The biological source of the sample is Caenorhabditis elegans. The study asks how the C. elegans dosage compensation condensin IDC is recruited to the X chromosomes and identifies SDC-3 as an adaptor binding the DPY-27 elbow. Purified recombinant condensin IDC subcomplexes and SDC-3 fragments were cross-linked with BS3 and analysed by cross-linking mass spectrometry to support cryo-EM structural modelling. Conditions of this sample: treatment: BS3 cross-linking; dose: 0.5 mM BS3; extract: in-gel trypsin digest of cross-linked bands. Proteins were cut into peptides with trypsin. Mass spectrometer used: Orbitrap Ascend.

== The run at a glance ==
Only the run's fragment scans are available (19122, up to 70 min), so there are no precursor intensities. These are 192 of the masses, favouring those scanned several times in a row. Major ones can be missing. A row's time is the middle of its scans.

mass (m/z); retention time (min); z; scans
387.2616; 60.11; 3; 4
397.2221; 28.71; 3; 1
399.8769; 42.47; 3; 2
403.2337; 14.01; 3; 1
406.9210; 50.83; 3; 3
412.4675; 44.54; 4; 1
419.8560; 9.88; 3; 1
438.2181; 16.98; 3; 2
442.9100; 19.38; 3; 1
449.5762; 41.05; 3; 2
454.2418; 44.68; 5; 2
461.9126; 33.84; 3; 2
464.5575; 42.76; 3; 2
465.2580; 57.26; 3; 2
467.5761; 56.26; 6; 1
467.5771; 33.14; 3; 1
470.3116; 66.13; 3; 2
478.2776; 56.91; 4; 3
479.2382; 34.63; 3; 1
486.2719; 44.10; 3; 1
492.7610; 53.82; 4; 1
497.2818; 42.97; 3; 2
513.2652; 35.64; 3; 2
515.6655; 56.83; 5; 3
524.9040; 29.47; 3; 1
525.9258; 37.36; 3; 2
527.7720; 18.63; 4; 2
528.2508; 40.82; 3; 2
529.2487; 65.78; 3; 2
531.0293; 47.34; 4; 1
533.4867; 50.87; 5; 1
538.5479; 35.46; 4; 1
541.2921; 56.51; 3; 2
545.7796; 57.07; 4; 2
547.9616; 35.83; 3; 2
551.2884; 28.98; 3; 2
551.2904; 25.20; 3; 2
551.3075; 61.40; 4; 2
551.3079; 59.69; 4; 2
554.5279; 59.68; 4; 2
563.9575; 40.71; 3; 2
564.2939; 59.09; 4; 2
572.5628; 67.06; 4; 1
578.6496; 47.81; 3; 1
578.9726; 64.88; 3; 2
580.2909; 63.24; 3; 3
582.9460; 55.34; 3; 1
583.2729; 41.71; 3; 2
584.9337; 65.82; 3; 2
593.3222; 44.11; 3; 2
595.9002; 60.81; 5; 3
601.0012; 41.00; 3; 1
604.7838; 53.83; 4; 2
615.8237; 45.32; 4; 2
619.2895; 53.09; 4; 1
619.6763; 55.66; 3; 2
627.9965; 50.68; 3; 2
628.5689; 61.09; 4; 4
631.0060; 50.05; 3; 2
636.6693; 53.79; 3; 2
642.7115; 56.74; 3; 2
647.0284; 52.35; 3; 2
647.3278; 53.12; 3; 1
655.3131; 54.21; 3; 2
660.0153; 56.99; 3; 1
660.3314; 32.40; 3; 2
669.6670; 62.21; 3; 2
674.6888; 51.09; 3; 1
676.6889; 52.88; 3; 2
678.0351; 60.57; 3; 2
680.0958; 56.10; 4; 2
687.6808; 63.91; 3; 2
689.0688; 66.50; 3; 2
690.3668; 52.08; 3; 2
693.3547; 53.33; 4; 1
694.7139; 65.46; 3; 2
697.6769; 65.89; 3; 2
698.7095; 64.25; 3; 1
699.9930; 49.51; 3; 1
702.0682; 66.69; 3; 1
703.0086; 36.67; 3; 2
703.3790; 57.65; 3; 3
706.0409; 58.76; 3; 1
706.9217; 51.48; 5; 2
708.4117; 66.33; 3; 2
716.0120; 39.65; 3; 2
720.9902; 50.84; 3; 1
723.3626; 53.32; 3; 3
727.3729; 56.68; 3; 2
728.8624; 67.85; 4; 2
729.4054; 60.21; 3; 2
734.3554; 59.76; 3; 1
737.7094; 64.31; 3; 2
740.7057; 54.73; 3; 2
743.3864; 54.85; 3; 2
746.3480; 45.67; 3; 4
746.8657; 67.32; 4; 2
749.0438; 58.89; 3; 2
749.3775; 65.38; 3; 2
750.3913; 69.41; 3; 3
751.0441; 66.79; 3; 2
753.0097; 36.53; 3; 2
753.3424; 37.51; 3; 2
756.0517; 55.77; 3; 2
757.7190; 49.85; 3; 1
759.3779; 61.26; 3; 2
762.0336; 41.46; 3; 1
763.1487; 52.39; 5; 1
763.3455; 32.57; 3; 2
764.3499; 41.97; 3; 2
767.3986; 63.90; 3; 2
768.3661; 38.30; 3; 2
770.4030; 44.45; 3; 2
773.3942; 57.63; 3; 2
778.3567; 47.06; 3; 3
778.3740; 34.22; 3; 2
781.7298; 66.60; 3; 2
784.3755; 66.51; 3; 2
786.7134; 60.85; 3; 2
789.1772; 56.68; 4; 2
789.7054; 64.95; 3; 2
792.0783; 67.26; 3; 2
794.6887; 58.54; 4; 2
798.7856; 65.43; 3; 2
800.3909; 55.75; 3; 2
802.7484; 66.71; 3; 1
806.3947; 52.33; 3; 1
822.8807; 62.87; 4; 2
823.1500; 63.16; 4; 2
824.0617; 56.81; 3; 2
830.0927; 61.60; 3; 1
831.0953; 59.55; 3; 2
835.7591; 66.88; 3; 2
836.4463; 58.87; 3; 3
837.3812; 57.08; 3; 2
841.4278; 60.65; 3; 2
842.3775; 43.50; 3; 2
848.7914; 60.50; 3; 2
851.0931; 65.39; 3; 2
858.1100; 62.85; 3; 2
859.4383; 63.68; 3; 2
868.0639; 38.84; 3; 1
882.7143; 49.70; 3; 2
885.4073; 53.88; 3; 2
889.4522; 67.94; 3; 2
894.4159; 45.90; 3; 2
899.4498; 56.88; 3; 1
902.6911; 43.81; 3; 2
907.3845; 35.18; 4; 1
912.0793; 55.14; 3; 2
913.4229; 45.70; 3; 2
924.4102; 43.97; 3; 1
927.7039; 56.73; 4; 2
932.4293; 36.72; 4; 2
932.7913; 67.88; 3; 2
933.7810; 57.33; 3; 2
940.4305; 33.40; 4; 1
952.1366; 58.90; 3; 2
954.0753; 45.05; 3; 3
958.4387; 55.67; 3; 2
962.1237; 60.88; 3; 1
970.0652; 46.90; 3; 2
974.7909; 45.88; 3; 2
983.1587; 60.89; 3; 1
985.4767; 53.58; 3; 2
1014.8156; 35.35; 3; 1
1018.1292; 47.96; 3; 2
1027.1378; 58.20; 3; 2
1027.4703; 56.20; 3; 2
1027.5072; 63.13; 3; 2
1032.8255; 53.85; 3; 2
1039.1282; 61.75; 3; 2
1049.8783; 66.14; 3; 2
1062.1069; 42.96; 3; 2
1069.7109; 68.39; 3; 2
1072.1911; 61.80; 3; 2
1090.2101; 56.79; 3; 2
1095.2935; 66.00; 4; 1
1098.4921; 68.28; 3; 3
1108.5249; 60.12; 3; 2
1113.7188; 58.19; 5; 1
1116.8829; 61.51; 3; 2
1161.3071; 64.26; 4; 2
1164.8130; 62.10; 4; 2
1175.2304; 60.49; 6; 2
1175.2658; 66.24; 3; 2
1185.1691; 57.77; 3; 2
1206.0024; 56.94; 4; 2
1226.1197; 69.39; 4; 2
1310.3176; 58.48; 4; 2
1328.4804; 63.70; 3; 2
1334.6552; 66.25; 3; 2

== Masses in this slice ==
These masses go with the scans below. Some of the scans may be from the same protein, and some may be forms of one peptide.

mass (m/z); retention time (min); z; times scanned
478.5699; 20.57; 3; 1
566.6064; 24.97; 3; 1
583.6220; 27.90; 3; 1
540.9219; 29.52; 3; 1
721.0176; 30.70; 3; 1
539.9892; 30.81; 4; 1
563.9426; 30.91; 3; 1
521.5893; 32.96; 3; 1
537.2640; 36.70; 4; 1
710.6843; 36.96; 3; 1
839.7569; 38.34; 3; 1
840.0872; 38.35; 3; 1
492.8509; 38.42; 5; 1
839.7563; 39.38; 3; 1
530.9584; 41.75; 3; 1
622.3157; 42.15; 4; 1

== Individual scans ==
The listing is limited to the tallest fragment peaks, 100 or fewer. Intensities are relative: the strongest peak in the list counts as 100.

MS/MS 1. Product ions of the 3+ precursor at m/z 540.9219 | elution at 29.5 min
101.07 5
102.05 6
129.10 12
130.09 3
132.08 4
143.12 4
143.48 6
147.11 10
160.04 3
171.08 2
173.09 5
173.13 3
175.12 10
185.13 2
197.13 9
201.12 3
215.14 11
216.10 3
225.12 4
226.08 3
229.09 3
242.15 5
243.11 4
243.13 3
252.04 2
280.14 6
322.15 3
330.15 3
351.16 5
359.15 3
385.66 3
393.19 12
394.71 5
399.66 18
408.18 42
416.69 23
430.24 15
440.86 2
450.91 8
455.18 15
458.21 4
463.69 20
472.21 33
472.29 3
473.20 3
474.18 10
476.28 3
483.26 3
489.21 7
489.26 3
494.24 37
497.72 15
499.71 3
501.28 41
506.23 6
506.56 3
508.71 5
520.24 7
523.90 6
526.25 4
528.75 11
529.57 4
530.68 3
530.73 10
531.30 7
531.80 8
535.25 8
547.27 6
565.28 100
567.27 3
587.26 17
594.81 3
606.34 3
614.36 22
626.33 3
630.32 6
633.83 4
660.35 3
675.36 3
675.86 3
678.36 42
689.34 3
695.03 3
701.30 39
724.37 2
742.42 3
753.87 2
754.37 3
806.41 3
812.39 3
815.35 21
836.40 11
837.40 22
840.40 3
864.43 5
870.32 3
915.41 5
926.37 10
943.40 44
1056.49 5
Peak assignments:
* 175.12 = y(1)+ +R
* 322.15 = y(2)+ +M[+15.9949]
* 393.19 = y(3)+ +A
* 494.24 = y(4)+ +T
* 565.28 = y(5)+ +A
* 678.36 = y(6)+ +L
* 806.41 = y(7)+ +Q
* 359.15 = b(2)+ +[+42.0106]-C[+57.0215]R
* 474.18 = b(3)+ +D
* 587.26 = b(4)+ +L
* 701.30 = b(5)+ +N
* 351.16 = b(5)++
* 815.35 = b(6)+ +N
* 408.18 = b(6)++
* 943.40 = b(7)+ +Q
* 472.21 = b(7)++
* 1056.49 = b(8)+ +L
* 528.75 = b(8)++
* 430.24 = y(4)-CH4SO+
* 501.28 = y(5)-CH4SO+
* 547.27 = y(5)-H2O+
* 614.36 = y(6)-CH4SO+
* 660.35 = y(6)-H2O+
* 742.42 = y(7)-CH4SO+
* 394.71 = y(7)-H2O++
* 399.66 = b(6)-NH3++
* 926.37 = b(7)-NH3+
* 463.69 = b(7)-NH3++
* 520.24 = b(8)-NH3++
* 915.41 = a(7)+
* 535.25 = precursor-NH3+++
* 173.09 = int. AT
* 185.13 = int. LA
* 229.09 = int. NN
* 242.15 = int. QL
* 243.11 = int. NQ
* 101.07 = immonium Q
Candidates: {"[+42.0106]-C[+57.0215]RDLNNQLATAM[+15.9949]R": "leaning"}

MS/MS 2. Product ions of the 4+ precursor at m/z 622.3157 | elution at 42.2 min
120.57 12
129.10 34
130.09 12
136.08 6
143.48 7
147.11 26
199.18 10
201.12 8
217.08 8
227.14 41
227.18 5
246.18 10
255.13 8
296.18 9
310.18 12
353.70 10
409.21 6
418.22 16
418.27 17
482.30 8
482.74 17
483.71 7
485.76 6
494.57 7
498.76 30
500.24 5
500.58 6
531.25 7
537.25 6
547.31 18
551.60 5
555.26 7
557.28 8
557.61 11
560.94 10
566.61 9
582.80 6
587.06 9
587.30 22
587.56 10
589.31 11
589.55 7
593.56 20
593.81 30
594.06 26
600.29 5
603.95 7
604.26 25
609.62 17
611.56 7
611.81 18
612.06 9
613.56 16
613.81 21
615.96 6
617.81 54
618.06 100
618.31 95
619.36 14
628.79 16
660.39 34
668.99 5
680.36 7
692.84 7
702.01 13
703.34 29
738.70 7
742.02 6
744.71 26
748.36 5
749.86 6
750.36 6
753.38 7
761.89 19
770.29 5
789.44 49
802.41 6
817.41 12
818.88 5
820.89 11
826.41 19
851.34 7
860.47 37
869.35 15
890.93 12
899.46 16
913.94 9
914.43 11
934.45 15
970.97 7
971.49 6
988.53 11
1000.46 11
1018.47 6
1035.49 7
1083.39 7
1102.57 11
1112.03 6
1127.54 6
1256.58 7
Peak assignments:
* 147.11 = y(1)+ +K
* 246.18 = y(2)+ +V
* 418.27 = y(4)+ +AT
* 547.31 = y(5)+ +E
* 660.39 = y(6)+ +I
* 789.44 = y(7)+ +E
* 860.47 = y(8)+ +A
* 988.53 = y(9)+ +Q
* 1102.57 = y(10)+ +N
* 680.36 = y(12)++ +EK
* 761.89 = y(13)++ +Y
* 826.41 = y(14)++ +E
* 890.93 = y(15)++ +E
* 934.45 = y(16)++ +S
* 668.99 = y(17)+++ +H
* 702.01 = y(18)+++ +V
* 744.71 = y(19)+++ +K
* 587.06 = y(20)++++ +L
* 255.13 = b(2)+ +[+26.0157]-DL
* 482.30 = b(4)+ +KV
* 619.36 = b(5)+ +H
* 310.18 = b(5)++
* 353.70 = b(6)++ +S
* 418.22 = b(7)++ +E
* 482.74 = b(8)++ +E
* 1127.54 = b(9)+ +Y
* 1256.58 = b(10)+ +E
* 628.79 = b(10)++
* 692.84 = b(11)++ +K
* 749.86 = b(12)++ +N
* 500.24 = b(12)+++
* 566.61 = b(14)+++ +QA
* 913.94 = b(15)++ +E
* 609.62 = b(15)+++
* 129.10 = y(1)-H2O+
* 130.09 = y(1)-NH3+
* 201.12 = y(4)-NH3++
* 485.76 = y(9)-H2O++
* 753.38 = y(13)-NH3++
* 409.21 = b(7)-H2O++
* 1112.03 = b(19)-H2O++
* 227.14 = a(2)+
* 617.81 = precursor-H2O++++
* 618.06 = precursor-NH3++++
* 217.08 = int. SE
* 136.08 = immonium Y
* 500.58 = b(12)+++ isotope
* 587.30 = y(20)++++ isotope
* 587.56 = y(20)++++ 2nd isotope
* 618.31 = precursor-NH3++++ isotope
* 750.36 = b(12)++ isotope
* 914.43 = b(15)++ isotope
Candidates: {"[+26.0157]-DLKVHSEEYEKNQAEIEATVK": "leaning"}

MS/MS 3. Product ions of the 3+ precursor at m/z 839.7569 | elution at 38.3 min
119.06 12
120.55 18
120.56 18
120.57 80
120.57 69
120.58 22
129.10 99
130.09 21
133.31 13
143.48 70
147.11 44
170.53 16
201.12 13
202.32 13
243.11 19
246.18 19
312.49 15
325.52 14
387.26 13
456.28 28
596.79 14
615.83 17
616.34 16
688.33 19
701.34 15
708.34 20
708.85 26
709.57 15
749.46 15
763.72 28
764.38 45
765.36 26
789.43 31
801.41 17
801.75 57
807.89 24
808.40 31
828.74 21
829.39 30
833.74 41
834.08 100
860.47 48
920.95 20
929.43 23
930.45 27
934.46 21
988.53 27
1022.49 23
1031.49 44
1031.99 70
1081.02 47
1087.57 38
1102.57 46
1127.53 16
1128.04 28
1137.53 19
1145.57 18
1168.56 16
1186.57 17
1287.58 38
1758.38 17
Peak assignments:
* 147.11 = y(1)+ +K
* 246.18 = y(2)+ +V
* 789.43 = y(7)+
* 860.47 = y(8)+ +A
* 988.53 = y(9)+ +Q
* 1102.57 = y(10)+ +N
* 615.83 = y(11)++ +K
* 934.46 = y(16)++
* 1031.49 = y(17)++ +H[+57.0215]
* 1081.02 = y(18)++ +V
* 763.72 = y(19)+++ +K
* 801.41 = y(20)+++ +L
* 456.28 = b(4)+
* 1287.58 = b(10)+
* 708.34 = b(11)++ +K
* 765.36 = b(12)++ +N
* 829.39 = b(13)++ +Q
* 929.43 = b(15)++ +AE
* 129.10 = y(1)-H2O+
* 130.09 = y(1)-NH3+
* 1022.49 = y(17)-H2O++
* 1127.53 = b(19)-H2O++
* 1128.04 = b(19)-NH3++
* 201.12 = a(2)+
* 833.74 = precursor-H2O+++
* 834.08 = precursor-NH3+++
* 243.11 = int. NQ
* 708.85 = b(11)++ isotope
* 1031.99 = y(17)++ isotope
Candidates: {"DLKVH[+57.0215]SEEYEKNQAEIEATVK": "tentative", "DLKVHSE[+57.0215]EYEKNQAEIEATVK": "doubtful", "DLKVHSEE[+57.0215]YEKNQAEIEATVK": "doubtful", "DLKVHSEEYE[+57.0215]KNQAEIEATVK": "doubtful"}

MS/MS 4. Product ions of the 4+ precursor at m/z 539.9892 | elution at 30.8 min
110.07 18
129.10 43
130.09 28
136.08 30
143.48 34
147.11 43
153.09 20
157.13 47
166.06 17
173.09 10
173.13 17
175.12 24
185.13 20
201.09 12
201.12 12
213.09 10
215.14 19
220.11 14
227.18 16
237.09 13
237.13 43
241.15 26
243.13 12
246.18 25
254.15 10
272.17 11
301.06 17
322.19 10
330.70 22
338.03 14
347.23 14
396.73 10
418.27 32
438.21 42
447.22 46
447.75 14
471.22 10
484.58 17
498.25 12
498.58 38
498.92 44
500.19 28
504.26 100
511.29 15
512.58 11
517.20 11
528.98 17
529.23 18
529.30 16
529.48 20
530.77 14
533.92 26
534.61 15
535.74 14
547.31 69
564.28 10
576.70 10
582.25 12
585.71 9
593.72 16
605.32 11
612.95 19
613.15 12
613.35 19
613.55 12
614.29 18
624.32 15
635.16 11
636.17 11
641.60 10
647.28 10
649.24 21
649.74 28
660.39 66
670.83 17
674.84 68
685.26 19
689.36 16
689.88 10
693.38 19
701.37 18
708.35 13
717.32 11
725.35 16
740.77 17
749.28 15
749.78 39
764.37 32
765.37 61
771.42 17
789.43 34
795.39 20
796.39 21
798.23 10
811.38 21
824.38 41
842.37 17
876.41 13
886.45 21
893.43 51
Peak assignments:
* 147.11 = y(1)+ +K
* 246.18 = y(2)+ +V
* 347.23 = y(3)+ +T
* 418.27 = y(4)+ +A
* 547.31 = y(5)+ +E
* 660.39 = y(6)+ +I
* 330.70 = y(6)++
* 789.43 = y(7)+ +E
* 237.13 = b(2)+ +VH
* 635.16 = b(5)+ +SE[+52.9115]E
* 798.23 = b(6)+ +Y
* 649.24 = b(10)++
* 749.28 = b(12)++ +AE
* 129.10 = y(1)-H2O+
* 130.09 = y(1)-NH3+
* 201.12 = y(4)-NH3++
* 529.30 = y(5)-H2O+
* 322.19 = y(6)-NH3++
* 771.42 = y(7)-H2O+
* 740.77 = b(12)-NH3++
* 535.74 = precursor-NH3++++
* 110.07 = immonium H
* 136.08 = immonium Y
* 649.74 = b(10)++ isotope
Candidates: {"VHSEEYEKNQAEIEATVK with an iron(III) ion in place of three protons (+52.911 Da) (unlocalised)": "fairly confident"}

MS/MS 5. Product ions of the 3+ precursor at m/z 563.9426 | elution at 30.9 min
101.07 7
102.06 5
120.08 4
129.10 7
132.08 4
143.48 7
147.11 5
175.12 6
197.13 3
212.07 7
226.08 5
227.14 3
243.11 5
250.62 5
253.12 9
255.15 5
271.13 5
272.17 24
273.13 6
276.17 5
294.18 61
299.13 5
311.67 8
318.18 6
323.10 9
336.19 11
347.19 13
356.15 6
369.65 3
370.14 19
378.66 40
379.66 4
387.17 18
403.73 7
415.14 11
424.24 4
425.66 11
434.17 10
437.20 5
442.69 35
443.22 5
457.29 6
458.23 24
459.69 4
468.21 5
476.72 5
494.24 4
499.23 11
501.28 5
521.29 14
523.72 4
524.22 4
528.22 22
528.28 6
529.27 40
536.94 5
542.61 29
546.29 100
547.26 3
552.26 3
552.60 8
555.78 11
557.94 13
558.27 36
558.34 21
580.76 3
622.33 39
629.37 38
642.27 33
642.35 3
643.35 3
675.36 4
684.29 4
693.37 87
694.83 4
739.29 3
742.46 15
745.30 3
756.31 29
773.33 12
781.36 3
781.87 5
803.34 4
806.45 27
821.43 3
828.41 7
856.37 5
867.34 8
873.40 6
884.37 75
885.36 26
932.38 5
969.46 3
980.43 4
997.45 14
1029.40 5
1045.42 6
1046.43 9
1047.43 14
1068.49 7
Peak assignments:
* 147.11 = y(1)+ +K
* 521.29 = y(4)+ +AM[+15.9949]R
* 622.33 = y(5)+ +T
* 311.67 = y(5)++
* 693.37 = y(6)+ +A
* 347.19 = y(6)++
* 806.45 = y(7)+ +L
* 403.73 = y(7)++
* 415.14 = b(3)+ +C[+39.9949]RD
* 528.22 = b(4)+ +L
* 642.27 = b(5)+ +N
* 756.31 = b(6)+ +N
* 378.66 = b(6)++
* 884.37 = b(7)+ +Q
* 442.69 = b(7)++
* 997.45 = b(8)+ +L
* 499.23 = b(8)++
* 1068.49 = b(9)+ +A
* 129.10 = y(1)-H2O+
* 457.29 = y(4)-CH4SO+
* 558.34 = y(5)-CH4SO+
* 629.37 = y(6)-CH4SO+
* 675.36 = y(6)-H2O+
* 742.46 = y(7)-CH4SO+
* 739.29 = b(6)-NH3+
* 369.65 = b(6)-H2O++
* 370.14 = b(6)-NH3++
* 867.34 = b(7)-NH3+
* 434.17 = b(7)-NH3++
* 980.43 = b(8)-NH3+
* 856.37 = a(7)+
* 969.46 = a(8)+
* 542.61 = precursor-CH4SO+++
* 557.94 = precursor-H2O+++
* 558.27 = precursor-NH3+++
* 243.11 = int. NQ
* 101.07 = immonium Q
Candidates: {"C[+39.9949]RDLNNQLATAM[+15.9949]RK": "leaning"}

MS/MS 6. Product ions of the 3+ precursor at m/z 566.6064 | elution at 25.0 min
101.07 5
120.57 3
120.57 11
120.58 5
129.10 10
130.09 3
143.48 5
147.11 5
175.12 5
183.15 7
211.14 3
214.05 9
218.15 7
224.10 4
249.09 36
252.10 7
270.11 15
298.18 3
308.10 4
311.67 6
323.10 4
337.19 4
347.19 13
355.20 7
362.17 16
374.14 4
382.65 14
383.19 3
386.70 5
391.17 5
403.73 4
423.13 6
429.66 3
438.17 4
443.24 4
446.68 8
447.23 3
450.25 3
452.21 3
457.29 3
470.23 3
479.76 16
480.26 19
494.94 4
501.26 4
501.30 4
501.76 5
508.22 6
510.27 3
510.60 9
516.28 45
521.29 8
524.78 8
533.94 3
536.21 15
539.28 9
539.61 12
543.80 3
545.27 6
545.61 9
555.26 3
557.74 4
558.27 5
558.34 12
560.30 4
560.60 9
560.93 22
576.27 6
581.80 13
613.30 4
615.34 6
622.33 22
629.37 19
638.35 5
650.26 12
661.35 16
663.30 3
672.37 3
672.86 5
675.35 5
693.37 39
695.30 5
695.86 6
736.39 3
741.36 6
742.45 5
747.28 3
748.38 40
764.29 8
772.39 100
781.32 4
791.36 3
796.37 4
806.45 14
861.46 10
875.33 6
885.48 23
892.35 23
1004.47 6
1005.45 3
Peak assignments:
* 147.11 = y(1)+ +K
* 450.25 = y(3)+ +M[+15.9949]R
* 521.29 = y(4)+ +A
* 622.33 = y(5)+ +T
* 311.67 = y(5)++
* 693.37 = y(6)+ +A
* 347.19 = y(6)++
* 806.45 = y(7)+ +L
* 403.73 = y(7)++
* 524.78 = y(9)++ +NQ
* 581.80 = y(10)++ +N
* 638.35 = y(11)++ +L
* 695.86 = y(12)++ +D
* 516.28 = y(13)+++ +R
* 308.10 = b(2)+ +C[+47.9847]R
* 423.13 = b(3)+ +D
* 536.21 = b(4)+ +L
* 650.26 = b(5)+ +N
* 764.29 = b(6)+ +N
* 382.65 = b(6)++
* 892.35 = b(7)+ +Q
* 446.68 = b(7)++
* 1005.45 = b(8)+ +L
* 129.10 = y(1)-H2O+
* 130.09 = y(1)-NH3+
* 457.29 = y(4)-CH4SO+
* 558.34 = y(5)-CH4SO+
* 629.37 = y(6)-CH4SO+
* 742.45 = y(7)-CH4SO+
* 747.28 = b(6)-NH3+
* 374.14 = b(6)-NH3++
* 875.33 = b(7)-NH3+
* 438.17 = b(7)-NH3++
* 508.22 = a(4)+
* 545.27 = precursor-CH4SO+++
* 560.60 = precursor-H2O+++
* 560.93 = precursor-NH3+++
* 391.17 = int. ATAM[+15.9949]
* 101.07 = immonium Q
* 545.61 = precursor-CH4SO+++ isotope
Candidates: {"C[+47.9847]RDLNNQLATAM[+15.9949]RK": "fairly confident"}

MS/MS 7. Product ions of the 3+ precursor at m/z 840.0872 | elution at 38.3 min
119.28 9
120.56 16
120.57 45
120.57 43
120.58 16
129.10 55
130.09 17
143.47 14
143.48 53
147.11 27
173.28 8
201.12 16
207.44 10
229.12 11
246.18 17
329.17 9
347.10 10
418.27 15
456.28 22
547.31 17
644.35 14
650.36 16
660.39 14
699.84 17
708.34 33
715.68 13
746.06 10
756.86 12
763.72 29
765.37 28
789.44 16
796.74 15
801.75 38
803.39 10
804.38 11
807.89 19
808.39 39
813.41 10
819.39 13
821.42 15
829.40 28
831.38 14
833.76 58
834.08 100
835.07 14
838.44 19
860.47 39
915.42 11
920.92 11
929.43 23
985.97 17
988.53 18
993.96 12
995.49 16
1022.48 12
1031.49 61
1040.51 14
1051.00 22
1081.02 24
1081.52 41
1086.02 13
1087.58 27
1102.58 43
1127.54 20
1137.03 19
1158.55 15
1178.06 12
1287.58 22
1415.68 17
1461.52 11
Peak assignments:
* 147.11 = y(1)+ +K
* 246.18 = y(2)+ +V
* 418.27 = y(4)+ +AT
* 547.31 = y(5)+ +E
* 660.39 = y(6)+ +I
* 789.44 = y(7)+ +E
* 860.47 = y(8)+ +A
* 988.53 = y(9)+ +Q
* 1102.58 = y(10)+ +N
* 1081.52 = y(18)++
* 801.75 = y(20)+++ +LK
* 229.12 = b(2)+ +DL
* 456.28 = b(4)+ +KV
* 1051.00 = b(17)++
* 1137.03 = b(19)++ +AT
* 129.10 = y(1)-H2O+
* 130.09 = y(1)-NH3+
* 699.84 = b(11)-H2O++
* 756.86 = b(12)-H2O++
* 920.92 = b(15)-H2O++
* 1178.06 = b(20)-NH3++
* 201.12 = a(2)+
* 834.08 = precursor-H2O+++
Candidates: {"DLKVHSEEYEK[+58.0055]NQAEIEATVK": "doubtful"}

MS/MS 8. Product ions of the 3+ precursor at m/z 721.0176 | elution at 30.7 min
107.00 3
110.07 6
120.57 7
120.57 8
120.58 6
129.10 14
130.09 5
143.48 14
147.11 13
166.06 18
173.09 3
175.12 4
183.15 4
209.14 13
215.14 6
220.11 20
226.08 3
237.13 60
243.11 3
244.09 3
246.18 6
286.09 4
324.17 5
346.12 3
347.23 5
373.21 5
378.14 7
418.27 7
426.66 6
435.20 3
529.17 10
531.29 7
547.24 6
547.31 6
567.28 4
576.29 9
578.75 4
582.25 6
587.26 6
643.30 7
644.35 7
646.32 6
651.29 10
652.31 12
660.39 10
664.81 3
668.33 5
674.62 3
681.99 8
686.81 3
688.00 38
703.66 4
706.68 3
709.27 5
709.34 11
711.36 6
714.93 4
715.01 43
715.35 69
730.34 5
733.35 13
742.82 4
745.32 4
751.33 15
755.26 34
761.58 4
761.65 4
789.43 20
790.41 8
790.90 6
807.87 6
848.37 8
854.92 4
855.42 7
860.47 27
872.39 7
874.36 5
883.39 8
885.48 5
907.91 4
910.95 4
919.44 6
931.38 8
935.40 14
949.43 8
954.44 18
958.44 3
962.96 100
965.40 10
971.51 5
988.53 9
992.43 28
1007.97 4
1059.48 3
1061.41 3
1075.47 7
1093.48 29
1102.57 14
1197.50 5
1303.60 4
Against scan 4, the neutral mass is about 4.10 Da heavier. Recurring here: scan 4's b(2)+, y(1)+, y(2)+, y(3)+, y(4)+, y(5)+, y(6)+ and y(7)+. Shifted by that mass, divided by the ion's charge: that scan's b(10)++ to 651.29, b(12)++ to 751.33.
Peak assignments:
* 147.11 = y(1)+ +K
* 246.18 = y(2)+ +V
* 347.23 = y(3)+ +T
* 418.27 = y(4)+ +A
* 547.31 = y(5)+ +E
* 660.39 = y(6)+ +I
* 789.43 = y(7)+ +E
* 860.47 = y(8)+ +A
* 988.53 = y(9)+ +Q
* 1102.57 = y(10)+ +N
* 644.35 = y(11)++ +K[+57.0215]
* 854.92 = y(14)++ +EYE
* 919.44 = y(15)++ +E
* 962.96 = y(16)++ +S
* 688.00 = y(17)+++ +H
* 237.13 = b(2)+ +VH
* 324.17 = b(3)+ +S
* 582.25 = b(5)+ +EE
* 745.32 = b(6)+ +Y
* 874.36 = b(7)+ +E
* 1059.48 = b(8)+ +K[+57.0215]
* 587.26 = b(9)++ +N
* 651.29 = b(10)++ +Q
* 686.81 = b(11)++ +A
* 751.33 = b(12)++ +E
* 807.87 = b(13)++ +I
* 872.39 = b(14)++ +E
* 907.91 = b(15)++ +A
* 958.44 = b(16)++ +T
* 1007.97 = b(17)++ +V
* 129.10 = y(1)-H2O+
* 130.09 = y(1)-NH3+
* 954.44 = y(16)-NH3++
* 435.20 = b(4)-H2O+
* 578.75 = b(9)-NH3++
* 742.82 = b(12)-NH3++
* 949.43 = b(16)-H2O++
* 209.14 = a(2)+
* 715.01 = precursor-H2O+++
* 715.35 = precursor-NH3+++
* 173.09 = int. AT
* 243.11 = int. NQ
* 346.12 = int. SEE
* 110.07 = immonium H
* 855.42 = y(14)++ isotope
Candidates: {"VHSEEYEK[+57.0215]NQAEIEATVK": "fairly confident"}

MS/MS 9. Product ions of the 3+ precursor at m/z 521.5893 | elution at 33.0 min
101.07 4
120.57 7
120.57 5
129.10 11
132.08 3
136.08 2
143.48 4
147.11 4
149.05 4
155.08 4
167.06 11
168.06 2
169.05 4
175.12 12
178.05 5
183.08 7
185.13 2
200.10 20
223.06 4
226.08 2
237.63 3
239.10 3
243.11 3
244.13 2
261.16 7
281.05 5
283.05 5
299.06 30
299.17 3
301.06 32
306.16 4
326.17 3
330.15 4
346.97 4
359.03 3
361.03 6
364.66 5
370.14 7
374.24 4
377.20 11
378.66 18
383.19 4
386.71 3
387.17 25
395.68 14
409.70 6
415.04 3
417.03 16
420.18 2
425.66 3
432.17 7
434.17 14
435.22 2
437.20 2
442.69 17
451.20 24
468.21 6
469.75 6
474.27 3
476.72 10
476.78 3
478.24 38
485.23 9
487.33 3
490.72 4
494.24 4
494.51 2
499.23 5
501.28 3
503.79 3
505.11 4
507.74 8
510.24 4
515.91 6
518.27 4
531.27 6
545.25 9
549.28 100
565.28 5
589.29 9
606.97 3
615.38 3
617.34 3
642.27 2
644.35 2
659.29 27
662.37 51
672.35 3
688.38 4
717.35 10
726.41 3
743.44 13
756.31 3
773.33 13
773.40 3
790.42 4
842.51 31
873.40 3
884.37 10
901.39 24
Peak assignments:
* 175.12 = y(1)+ +R
* 306.16 = y(2)+ +M
* 377.20 = y(3)+ +A
* 478.24 = y(4)+ +T
* 549.28 = y(5)+ +A
* 662.37 = y(6)+ +L
* 790.42 = y(7)+ +Q
* 432.17 = b(3)+ +C[+57.0215]RD
* 545.25 = b(4)+ +L
* 659.29 = b(5)+ +N
* 330.15 = b(5)++
* 387.17 = b(6)++ +N
* 901.39 = b(7)+ +Q
* 451.20 = b(7)++
* 507.74 = b(8)++ +L
* 531.27 = y(5)-H2O+
* 644.35 = y(6)-H2O+
* 773.40 = y(7)-NH3+
* 386.71 = y(7)-H2O++
* 642.27 = b(5)-NH3+
* 756.31 = b(6)-NH3+
* 378.66 = b(6)-NH3++
* 884.37 = b(7)-NH3+
* 442.69 = b(7)-NH3++
* 499.23 = b(8)-NH3++
* 873.40 = a(7)+
* 515.91 = precursor-NH3+++
* 185.13 = int. LA
* 243.11 = int. NQ
* 244.13 = int. ATA
* 101.07 = immonium Q
Candidates: {"C[+57.0215]RDLNNQLATAMR": "confident"}

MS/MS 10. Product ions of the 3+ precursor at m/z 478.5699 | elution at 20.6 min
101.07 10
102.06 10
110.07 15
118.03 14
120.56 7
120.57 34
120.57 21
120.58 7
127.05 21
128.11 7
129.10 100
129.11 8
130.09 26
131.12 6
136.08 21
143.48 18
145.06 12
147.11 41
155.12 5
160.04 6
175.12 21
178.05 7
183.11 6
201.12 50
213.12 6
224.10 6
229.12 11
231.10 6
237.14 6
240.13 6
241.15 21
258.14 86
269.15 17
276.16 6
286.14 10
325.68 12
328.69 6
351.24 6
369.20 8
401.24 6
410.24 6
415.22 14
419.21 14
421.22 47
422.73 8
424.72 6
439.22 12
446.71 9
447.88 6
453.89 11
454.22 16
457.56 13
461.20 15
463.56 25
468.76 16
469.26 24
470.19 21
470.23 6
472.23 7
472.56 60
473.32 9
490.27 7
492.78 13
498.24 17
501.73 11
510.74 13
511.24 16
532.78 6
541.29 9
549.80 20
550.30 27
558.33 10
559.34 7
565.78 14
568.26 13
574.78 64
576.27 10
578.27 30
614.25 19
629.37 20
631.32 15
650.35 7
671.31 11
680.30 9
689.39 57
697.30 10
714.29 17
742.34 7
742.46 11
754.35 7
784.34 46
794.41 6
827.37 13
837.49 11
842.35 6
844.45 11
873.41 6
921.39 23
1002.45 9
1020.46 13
Peak assignments:
* 147.11 = y(1)+ +K
* 276.16 = y(2)+ +E
* 439.22 = y(3)+ +Y
* 568.26 = y(4)+ +E
* 697.30 = y(5)+ +E
* 784.34 = y(6)+ +S
* 921.39 = y(7)+ +H
* 461.20 = y(7)++
* 1020.46 = y(8)+ +V
* 510.74 = y(8)++
* 574.78 = y(9)++ +K
* 631.32 = y(10)++ +L
* 421.22 = y(10)+++
* 286.14 = b(2)+ +[+57.0215]-DL
* 325.68 = b(5)++ +KVH
* 369.20 = b(6)++ +S
* 498.24 = b(8)++ +EE
* 129.10 = y(1)-H2O+
* 130.09 = y(1)-NH3+
* 1002.45 = y(8)-H2O+
* 501.73 = y(8)-H2O++
* 565.78 = y(9)-H2O++
* 424.72 = b(7)-H2O++
* 145.06 = a(1)+
* 258.14 = a(2)+
* 472.56 = precursor-H2O+++
* 102.06 = immonium E
* 110.07 = immonium H
* 136.08 = immonium Y
* 511.24 = y(8)++ isotope
Candidates: {"[+57.0215]-DLKVHSEEYEK": "tentative", "D[+57.0215]LKVHSEEYEK": "doubtful"}

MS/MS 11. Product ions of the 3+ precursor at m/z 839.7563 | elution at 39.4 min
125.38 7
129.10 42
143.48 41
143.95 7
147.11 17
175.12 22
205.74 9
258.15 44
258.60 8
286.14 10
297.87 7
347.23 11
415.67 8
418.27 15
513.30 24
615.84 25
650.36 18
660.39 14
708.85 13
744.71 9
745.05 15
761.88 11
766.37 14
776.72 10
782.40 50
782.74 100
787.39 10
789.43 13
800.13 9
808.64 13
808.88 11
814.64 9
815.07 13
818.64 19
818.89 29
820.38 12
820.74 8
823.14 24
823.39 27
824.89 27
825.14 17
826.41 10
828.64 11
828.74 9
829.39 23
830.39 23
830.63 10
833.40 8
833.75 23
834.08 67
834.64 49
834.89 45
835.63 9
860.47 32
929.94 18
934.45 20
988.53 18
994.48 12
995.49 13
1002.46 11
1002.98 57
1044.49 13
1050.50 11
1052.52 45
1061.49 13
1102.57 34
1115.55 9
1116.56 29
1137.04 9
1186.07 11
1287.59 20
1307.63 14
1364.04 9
Relative to scan 8, the neutral mass is about 356.22 Da heavier. Shared peaks include that scan's y(1)+, y(3)+, y(4)+, y(6)+, y(7)+, y(8)+, y(9)+ and y(10)+. Moved by the same mass, divided by the ion's charge: scan 8's b(10)++ to 829.39 (b(13)++ here), b(14)++ to 1050.50 (b(17)++ here), b(17)++ to 1186.07 (b(20)++ here).
Peak assignments:
* 147.11 = y(1)+ +K
* 347.23 = y(3)+ +TV
* 418.27 = y(4)+ +A
* 660.39 = y(6)+ +IE
* 789.43 = y(7)+ +E
* 860.47 = y(8)+ +A
* 988.53 = y(9)+ +Q
* 1102.57 = y(10)+ +N
* 615.84 = y(11)++ +K
* 826.41 = y(14)++ +EYE
* 934.45 = y(16)++ +SE
* 1002.98 = y(17)++ +H
* 1052.52 = y(18)++ +V
* 1116.56 = y(19)++ +K
* 744.71 = y(19)+++
* 782.40 = y(20)+++ +L
* 286.14 = b(2)+ +D[+57.0215]L
* 513.30 = b(4)+ +KV
* 650.36 = b(5)+ +H
* 995.49 = b(8)+ +SEE
* 1287.59 = b(10)+ +YE
* 829.39 = b(13)++ +KNQ
* 1050.50 = b(17)++
* 1186.07 = b(20)++ +ATV
* 129.10 = y(1)-H2O+
* 820.38 = b(13)-H2O++
* 258.15 = a(2)+
* 833.75 = precursor-H2O+++
* 834.08 = precursor-NH3+++
* 745.05 = y(19)+++ isotope
* 782.74 = y(20)+++ isotope
Candidates: {"D[+57.0215]LKVHSEEYEKNQAEIEATVK": "tentative", "[+57.0215]-DLKVHSEEYEKNQAEIEATVK": "doubtful"}

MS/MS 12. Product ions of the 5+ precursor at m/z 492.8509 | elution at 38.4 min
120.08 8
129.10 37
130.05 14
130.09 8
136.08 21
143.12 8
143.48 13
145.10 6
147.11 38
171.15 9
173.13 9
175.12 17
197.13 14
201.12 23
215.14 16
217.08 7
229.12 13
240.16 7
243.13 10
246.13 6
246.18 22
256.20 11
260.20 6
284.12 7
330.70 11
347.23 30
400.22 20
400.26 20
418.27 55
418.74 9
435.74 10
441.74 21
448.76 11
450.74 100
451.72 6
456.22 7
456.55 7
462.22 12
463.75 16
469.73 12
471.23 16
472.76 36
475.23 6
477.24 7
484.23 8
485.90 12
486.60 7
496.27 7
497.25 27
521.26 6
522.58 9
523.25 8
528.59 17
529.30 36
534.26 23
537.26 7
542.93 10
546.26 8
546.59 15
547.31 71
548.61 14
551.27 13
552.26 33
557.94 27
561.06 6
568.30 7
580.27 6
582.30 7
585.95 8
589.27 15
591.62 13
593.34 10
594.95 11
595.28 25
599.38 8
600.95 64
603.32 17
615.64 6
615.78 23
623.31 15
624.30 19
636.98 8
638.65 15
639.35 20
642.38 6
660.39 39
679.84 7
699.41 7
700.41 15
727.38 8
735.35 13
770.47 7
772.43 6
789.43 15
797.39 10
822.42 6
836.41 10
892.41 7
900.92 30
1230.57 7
Against scan 8, this peptide measures about 299.19 Da heavier. The peaks in common include scan 8's y(1)+, y(2)+, y(3)+, y(4)+, y(5)+, y(6)+ and y(7)+. Shifted by that mass, divided by the ion's charge: scan 8's b(11)++ to 836.41 (b(14)++ here), b(12)++ to 900.92 (b(15)++ here).
Peak assignments:
* 147.11 = y(1)+ +K
* 246.18 = y(2)+ +V
* 347.23 = y(3)+ +T
* 418.27 = y(4)+ +A
* 547.31 = y(5)+ +E
* 660.39 = y(6)+ +I
* 330.70 = y(6)++
* 789.43 = y(7)+ +E
* 623.31 = y(16)+++
* 229.12 = b(2)+ +DL
* 593.34 = b(5)+ +KVH
* 469.73 = b(8)++ +SEE
* 551.27 = b(9)++ +Y
* 1230.57 = b(10)+ +E
* 615.78 = b(10)++
* 679.84 = b(11)++ +K
* 534.26 = b(13)+++ +NQ
* 836.41 = b(14)++ +A
* 557.94 = b(14)+++
* 900.92 = b(15)++ +E
* 600.95 = b(15)+++
* 638.65 = b(16)+++ +I
* 129.10 = y(1)-H2O+
* 130.09 = y(1)-NH3+
* 400.26 = y(4)-H2O+
* 529.30 = y(5)-H2O+
* 642.38 = y(6)-H2O+
* 892.41 = b(15)-NH3++
* 201.12 = a(2)+
* 215.14 = int. EI-CO
* 217.08 = int. SE
* 243.13 = int. EI
* 136.08 = immonium Y
Candidates: {"DLKVHSEEYEKNQAEIEATVK": "confident"}

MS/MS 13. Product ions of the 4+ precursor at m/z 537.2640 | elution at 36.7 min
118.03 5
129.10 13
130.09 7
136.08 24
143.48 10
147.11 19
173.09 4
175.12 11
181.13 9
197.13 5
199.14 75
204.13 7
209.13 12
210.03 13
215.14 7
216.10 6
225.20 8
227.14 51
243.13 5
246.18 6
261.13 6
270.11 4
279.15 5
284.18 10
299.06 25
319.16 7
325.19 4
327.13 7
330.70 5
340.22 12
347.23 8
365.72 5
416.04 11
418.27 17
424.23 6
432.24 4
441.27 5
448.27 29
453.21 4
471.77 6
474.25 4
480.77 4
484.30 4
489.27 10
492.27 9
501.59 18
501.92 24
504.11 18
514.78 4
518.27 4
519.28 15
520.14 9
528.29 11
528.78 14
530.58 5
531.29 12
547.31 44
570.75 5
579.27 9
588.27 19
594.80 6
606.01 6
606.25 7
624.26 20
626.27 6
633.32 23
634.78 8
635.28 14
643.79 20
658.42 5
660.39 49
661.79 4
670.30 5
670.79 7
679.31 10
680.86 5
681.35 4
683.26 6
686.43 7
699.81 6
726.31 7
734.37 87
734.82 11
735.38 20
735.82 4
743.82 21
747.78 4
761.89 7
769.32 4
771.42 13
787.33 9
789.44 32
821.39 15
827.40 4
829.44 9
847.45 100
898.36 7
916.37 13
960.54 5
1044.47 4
Against scan 8, this peptide measures about 15.00 Da lighter. Recurring here: scan 8's y(1)+, y(2)+, y(3)+, y(4)+, y(5)+, y(6)+ and y(7)+. Moved by the same mass, divided by the ion's charge: that scan's b(8)+ to 1044.47, b(10)++ to 643.79, b(11)++ to 679.31, b(12)++ to 743.82.
Peak assignments:
* 147.11 = y(1)+ +K
* 246.18 = y(2)+ +V
* 347.23 = y(3)+ +T
* 418.27 = y(4)+ +A
* 547.31 = y(5)+ +E
* 660.39 = y(6)+ +I
* 330.70 = y(6)++
* 789.44 = y(7)+ +E
* 761.89 = y(13)++
* 279.15 = b(2)+ +[+42.0106]-VH
* 624.26 = b(5)+ +SEE
* 787.33 = b(6)+ +Y
* 916.37 = b(7)+ +E
* 1044.47 = b(8)+ +K
* 643.79 = b(10)++ +NQ
* 679.31 = b(11)++ +A
* 453.21 = b(11)+++
* 743.82 = b(12)++ +E
* 129.10 = y(1)-H2O+
* 130.09 = y(1)-NH3+
* 771.42 = y(7)-H2O+
* 261.13 = b(2)-H2O+
* 606.25 = b(5)-H2O+
* 769.32 = b(6)-H2O+
* 898.36 = b(7)-H2O+
* 570.75 = b(9)-H2O++
* 634.78 = b(10)-H2O++
* 635.28 = b(10)-NH3++
* 670.30 = b(11)-H2O++
* 670.79 = b(11)-NH3++
* 734.82 = b(12)-H2O++
* 136.08 = immonium Y
Candidates: {"[+42.0106]-VHSEEYEKNQAEIEATVK": "fairly confident"}

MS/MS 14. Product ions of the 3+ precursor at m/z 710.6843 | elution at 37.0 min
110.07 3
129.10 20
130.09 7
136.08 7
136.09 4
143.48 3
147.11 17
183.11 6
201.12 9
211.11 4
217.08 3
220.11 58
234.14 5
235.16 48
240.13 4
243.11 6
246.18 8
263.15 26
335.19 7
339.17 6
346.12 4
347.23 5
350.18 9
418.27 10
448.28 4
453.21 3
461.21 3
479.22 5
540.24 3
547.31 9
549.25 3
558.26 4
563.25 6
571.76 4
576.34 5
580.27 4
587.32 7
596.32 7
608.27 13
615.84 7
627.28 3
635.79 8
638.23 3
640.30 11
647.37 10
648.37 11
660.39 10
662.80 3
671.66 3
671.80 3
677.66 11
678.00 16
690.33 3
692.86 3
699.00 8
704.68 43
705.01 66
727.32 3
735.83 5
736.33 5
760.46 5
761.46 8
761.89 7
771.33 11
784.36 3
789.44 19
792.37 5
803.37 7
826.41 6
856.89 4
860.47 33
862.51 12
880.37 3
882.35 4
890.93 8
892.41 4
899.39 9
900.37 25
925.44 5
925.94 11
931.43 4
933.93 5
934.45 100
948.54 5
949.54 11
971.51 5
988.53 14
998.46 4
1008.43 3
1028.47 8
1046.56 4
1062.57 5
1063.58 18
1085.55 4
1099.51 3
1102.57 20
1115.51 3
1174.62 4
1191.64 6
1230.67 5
Relative to scan 8, this peptide measures about 31.00 Da lighter. Shared peaks include scan 8's y(3)+, y(4)+, y(5)+, y(6)+, y(7)+, y(8)+, y(9)+ and y(10)+. Moved by the same mass, divided by the ion's charge: scan 8's b(8)+ to 1028.47, b(9)++ to 571.76, b(10)++ to 635.79, b(12)++ to 735.83, b(13)++ to 792.37.
Peak assignments:
* 147.11 = y(1)+ +K
* 246.18 = y(2)+ +V
* 347.23 = y(3)+ +T
* 418.27 = y(4)+ +A
* 547.31 = y(5)+ +E
* 660.39 = y(6)+ +I
* 789.44 = y(7)+ +E
* 860.47 = y(8)+ +A
* 988.53 = y(9)+ +Q
* 1102.57 = y(10)+ +N
* 1230.67 = y(11)+ +K
* 615.84 = y(11)++
* 761.89 = y(13)++ +YE
* 826.41 = y(14)++ +E
* 890.93 = y(15)++ +E
* 934.45 = y(16)++ +S
* 263.15 = b(2)+ +[+26.0157]-VH
* 350.18 = b(3)+ +S
* 479.22 = b(4)+ +E
* 608.27 = b(5)+ +E
* 771.33 = b(6)+ +Y
* 900.37 = b(7)+ +E
* 1028.47 = b(8)+ +K
* 571.76 = b(9)++ +N
* 635.79 = b(10)++ +Q
* 735.83 = b(12)++ +AE
* 792.37 = b(13)++ +I
* 856.89 = b(14)++ +E
* 892.41 = b(15)++ +A
* 129.10 = y(1)-H2O+
* 130.09 = y(1)-NH3+
* 201.12 = y(4)-NH3++
* 971.51 = y(9)-NH3+
* 1085.55 = y(10)-NH3+
* 925.44 = y(16)-H2O++
* 925.94 = y(16)-NH3++
* 461.21 = b(4)-H2O+
* 563.25 = b(9)-NH3++
* 627.28 = b(10)-NH3++
* 662.80 = b(11)-NH3++
* 727.32 = b(12)-NH3++
* 933.93 = b(16)-H2O++
* 235.16 = a(2)+
* 580.27 = a(5)+
* 704.68 = precursor-H2O+++
* 705.01 = precursor-NH3+++
* 217.08 = int. SE
* 243.11 = int. NQ
* 346.12 = int. SEE
* 110.07 = immonium H
* 136.08 = immonium Y
* 736.33 = b(12)++ isotope
Candidates: {"[+26.0157]-VHSEEYEKNQAEIEATVK": "leaning"}

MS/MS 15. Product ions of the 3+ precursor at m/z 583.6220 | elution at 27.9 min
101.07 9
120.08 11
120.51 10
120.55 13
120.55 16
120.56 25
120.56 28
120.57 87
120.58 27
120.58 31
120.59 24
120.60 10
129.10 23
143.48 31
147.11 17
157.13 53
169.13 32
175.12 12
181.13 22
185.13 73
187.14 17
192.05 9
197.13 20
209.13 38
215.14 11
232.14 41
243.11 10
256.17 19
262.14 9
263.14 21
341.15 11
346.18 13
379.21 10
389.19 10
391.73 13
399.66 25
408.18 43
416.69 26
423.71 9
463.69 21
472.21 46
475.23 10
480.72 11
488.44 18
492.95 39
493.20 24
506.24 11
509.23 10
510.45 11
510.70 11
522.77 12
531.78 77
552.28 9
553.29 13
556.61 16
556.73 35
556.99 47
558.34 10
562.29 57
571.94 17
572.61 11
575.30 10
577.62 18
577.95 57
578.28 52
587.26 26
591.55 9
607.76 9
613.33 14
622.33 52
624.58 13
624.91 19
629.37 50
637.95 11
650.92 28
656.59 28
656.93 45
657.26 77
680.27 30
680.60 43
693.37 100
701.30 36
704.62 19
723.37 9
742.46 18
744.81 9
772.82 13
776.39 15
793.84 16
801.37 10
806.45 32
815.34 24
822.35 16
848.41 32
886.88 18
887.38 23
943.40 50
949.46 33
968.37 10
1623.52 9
Compared with scan 6, the neutral mass is about 51.05 Da heavier. Shared peaks include that scan's y(1)+, y(5)+, y(6)+ and y(7)+. Shifted by that mass, divided by the ion's charge: that scan's b(4)+ to 587.26, b(5)+ to 701.30, b(6)+ to 815.34, b(6)++ to 408.18, b(7)+ to 943.40.
Peak assignments:
* 147.11 = y(1)+ +K
* 622.33 = y(5)+
* 693.37 = y(6)+ +A
* 806.45 = y(7)+ +L
* 587.26 = b(4)+
* 701.30 = b(5)+ +N
* 815.34 = b(6)+ +N
* 408.18 = b(6)++
* 943.40 = b(7)+ +Q
* 472.21 = b(7)++
* 129.10 = y(1)-H2O+
* 558.34 = y(5)-CH4SO+
* 629.37 = y(6)-CH4SO+
* 742.46 = y(7)-CH4SO+
* 399.66 = b(6)-NH3++
* 463.69 = b(7)-NH3++
* 562.29 = precursor-CH4SO+++
* 577.62 = precursor-H2O+++
* 577.95 = precursor-NH3+++
* 101.07 = immonium Q
Candidates: {"[+42.0106]-C[+57.0215]RDLNNQLATAM[+15.9949]RK": "leaning"}

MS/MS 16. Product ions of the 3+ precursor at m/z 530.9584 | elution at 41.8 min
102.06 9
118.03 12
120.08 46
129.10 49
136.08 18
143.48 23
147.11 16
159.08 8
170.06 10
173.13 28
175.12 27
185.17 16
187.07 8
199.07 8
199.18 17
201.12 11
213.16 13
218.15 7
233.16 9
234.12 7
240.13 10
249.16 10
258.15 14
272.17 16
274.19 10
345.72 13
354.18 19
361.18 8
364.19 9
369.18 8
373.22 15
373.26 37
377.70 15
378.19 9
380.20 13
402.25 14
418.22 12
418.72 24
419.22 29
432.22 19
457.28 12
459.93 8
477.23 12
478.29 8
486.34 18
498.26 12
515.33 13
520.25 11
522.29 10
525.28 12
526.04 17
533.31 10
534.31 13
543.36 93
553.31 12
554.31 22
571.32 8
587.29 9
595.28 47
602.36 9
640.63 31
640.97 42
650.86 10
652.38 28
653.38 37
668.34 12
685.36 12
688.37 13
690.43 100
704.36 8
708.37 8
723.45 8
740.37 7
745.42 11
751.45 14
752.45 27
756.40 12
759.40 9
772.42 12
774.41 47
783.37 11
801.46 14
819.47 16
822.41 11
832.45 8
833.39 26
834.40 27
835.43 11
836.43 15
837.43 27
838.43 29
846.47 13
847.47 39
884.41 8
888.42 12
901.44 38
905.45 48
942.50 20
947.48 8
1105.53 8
Peak assignments:
* 175.12 = y(1)+ +R
* 274.19 = y(2)+ +V
* 373.26 = y(3)+ +V
* 486.34 = y(4)+ +I
* 543.36 = y(5)+ +G
* 690.43 = y(6)+ +F
* 345.72 = y(6)++
* 819.47 = y(7)+ +E
* 457.28 = b(4)+
* 571.32 = b(5)+ +N
* 685.36 = b(6)+ +N
* 901.44 = b(8)+ +SE
* 1105.53 = b(10)+ +FG
* 801.46 = y(7)-H2O+
* 553.31 = b(5)-H2O+
* 668.34 = b(6)-NH3+
* 377.70 = b(7)-H2O++
* 378.19 = b(7)-NH3++
* 884.41 = b(8)-NH3+
* 525.28 = precursor-NH3+++
* 102.06 = immonium E
* 120.08 = immonium F
Candidates: {"KTNINNSEFGIVVR": "confident"}

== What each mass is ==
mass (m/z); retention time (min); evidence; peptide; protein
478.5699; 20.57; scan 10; [+57.0215]-DLKVHSEEYEK (site uncertain); mix-1
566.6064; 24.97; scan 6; C[+47.9847]RDLNNQLATAM[+15.9949]RK; mix-1
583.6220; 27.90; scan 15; [+42.0106]-C[+57.0215]RDLNNQLATAM[+15.9949]RK (uncertain); mix-1, if the peptide is right
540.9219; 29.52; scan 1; [+42.0106]-C[+57.0215]RDLNNQLATAM[+15.9949]R (uncertain); mix-1, if the peptide is right
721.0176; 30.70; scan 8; VHSEEYEK[+57.0215]NQAEIEATVK; mix-1
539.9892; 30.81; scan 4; VHSEEYEKNQAEIEATVK, carrying an iron(III) ion in place of three protons (+52.911 Da) at an undetermined site; mix-1
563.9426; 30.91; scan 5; C[+39.9949]RDLNNQLATAM[+15.9949]RK (uncertain); mix-1, if the peptide is right
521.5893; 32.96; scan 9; C[+57.0215]RDLNNQLATAMR; mix-1
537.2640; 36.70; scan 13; [+42.0106]-VHSEEYEKNQAEIEATVK; mix-1
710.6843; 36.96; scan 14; [+26.0157]-VHSEEYEKNQAEIEATVK (uncertain); mix-1, if the peptide is right
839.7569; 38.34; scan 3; DLKVH[+57.0215]SEEYEKNQAEIEATVK (uncertain); mix-1, if the peptide is right
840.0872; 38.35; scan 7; DLKVHSEEYEK[+58.0055]NQAEIEATVK (only a guess); mix-1, if the peptide is right
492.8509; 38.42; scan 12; DLKVHSEEYEKNQAEIEATVK; mix-1
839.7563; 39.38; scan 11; D[+57.0215]LKVHSEEYEKNQAEIEATVK (uncertain); mix-1, if the peptide is right
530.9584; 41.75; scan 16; KTNINNSEFGIVVR; mix-1
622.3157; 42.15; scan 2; [+26.0157]-DLKVHSEEYEKNQAEIEATVK (uncertain); mix-1, if the peptide is right

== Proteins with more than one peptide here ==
- Scans 4, 6, 8, 9, 10, 12, 13 and 16: 6 peptides of Mitotic chromosome and X-chromosome-associated protein mix-1 (mix-1, Q09591). These scans cover residues 727-740 and 745-779 of its 1244 residues. Scans 1, 2, 3, 5, 7, 11, 14 and 15 may belong here too.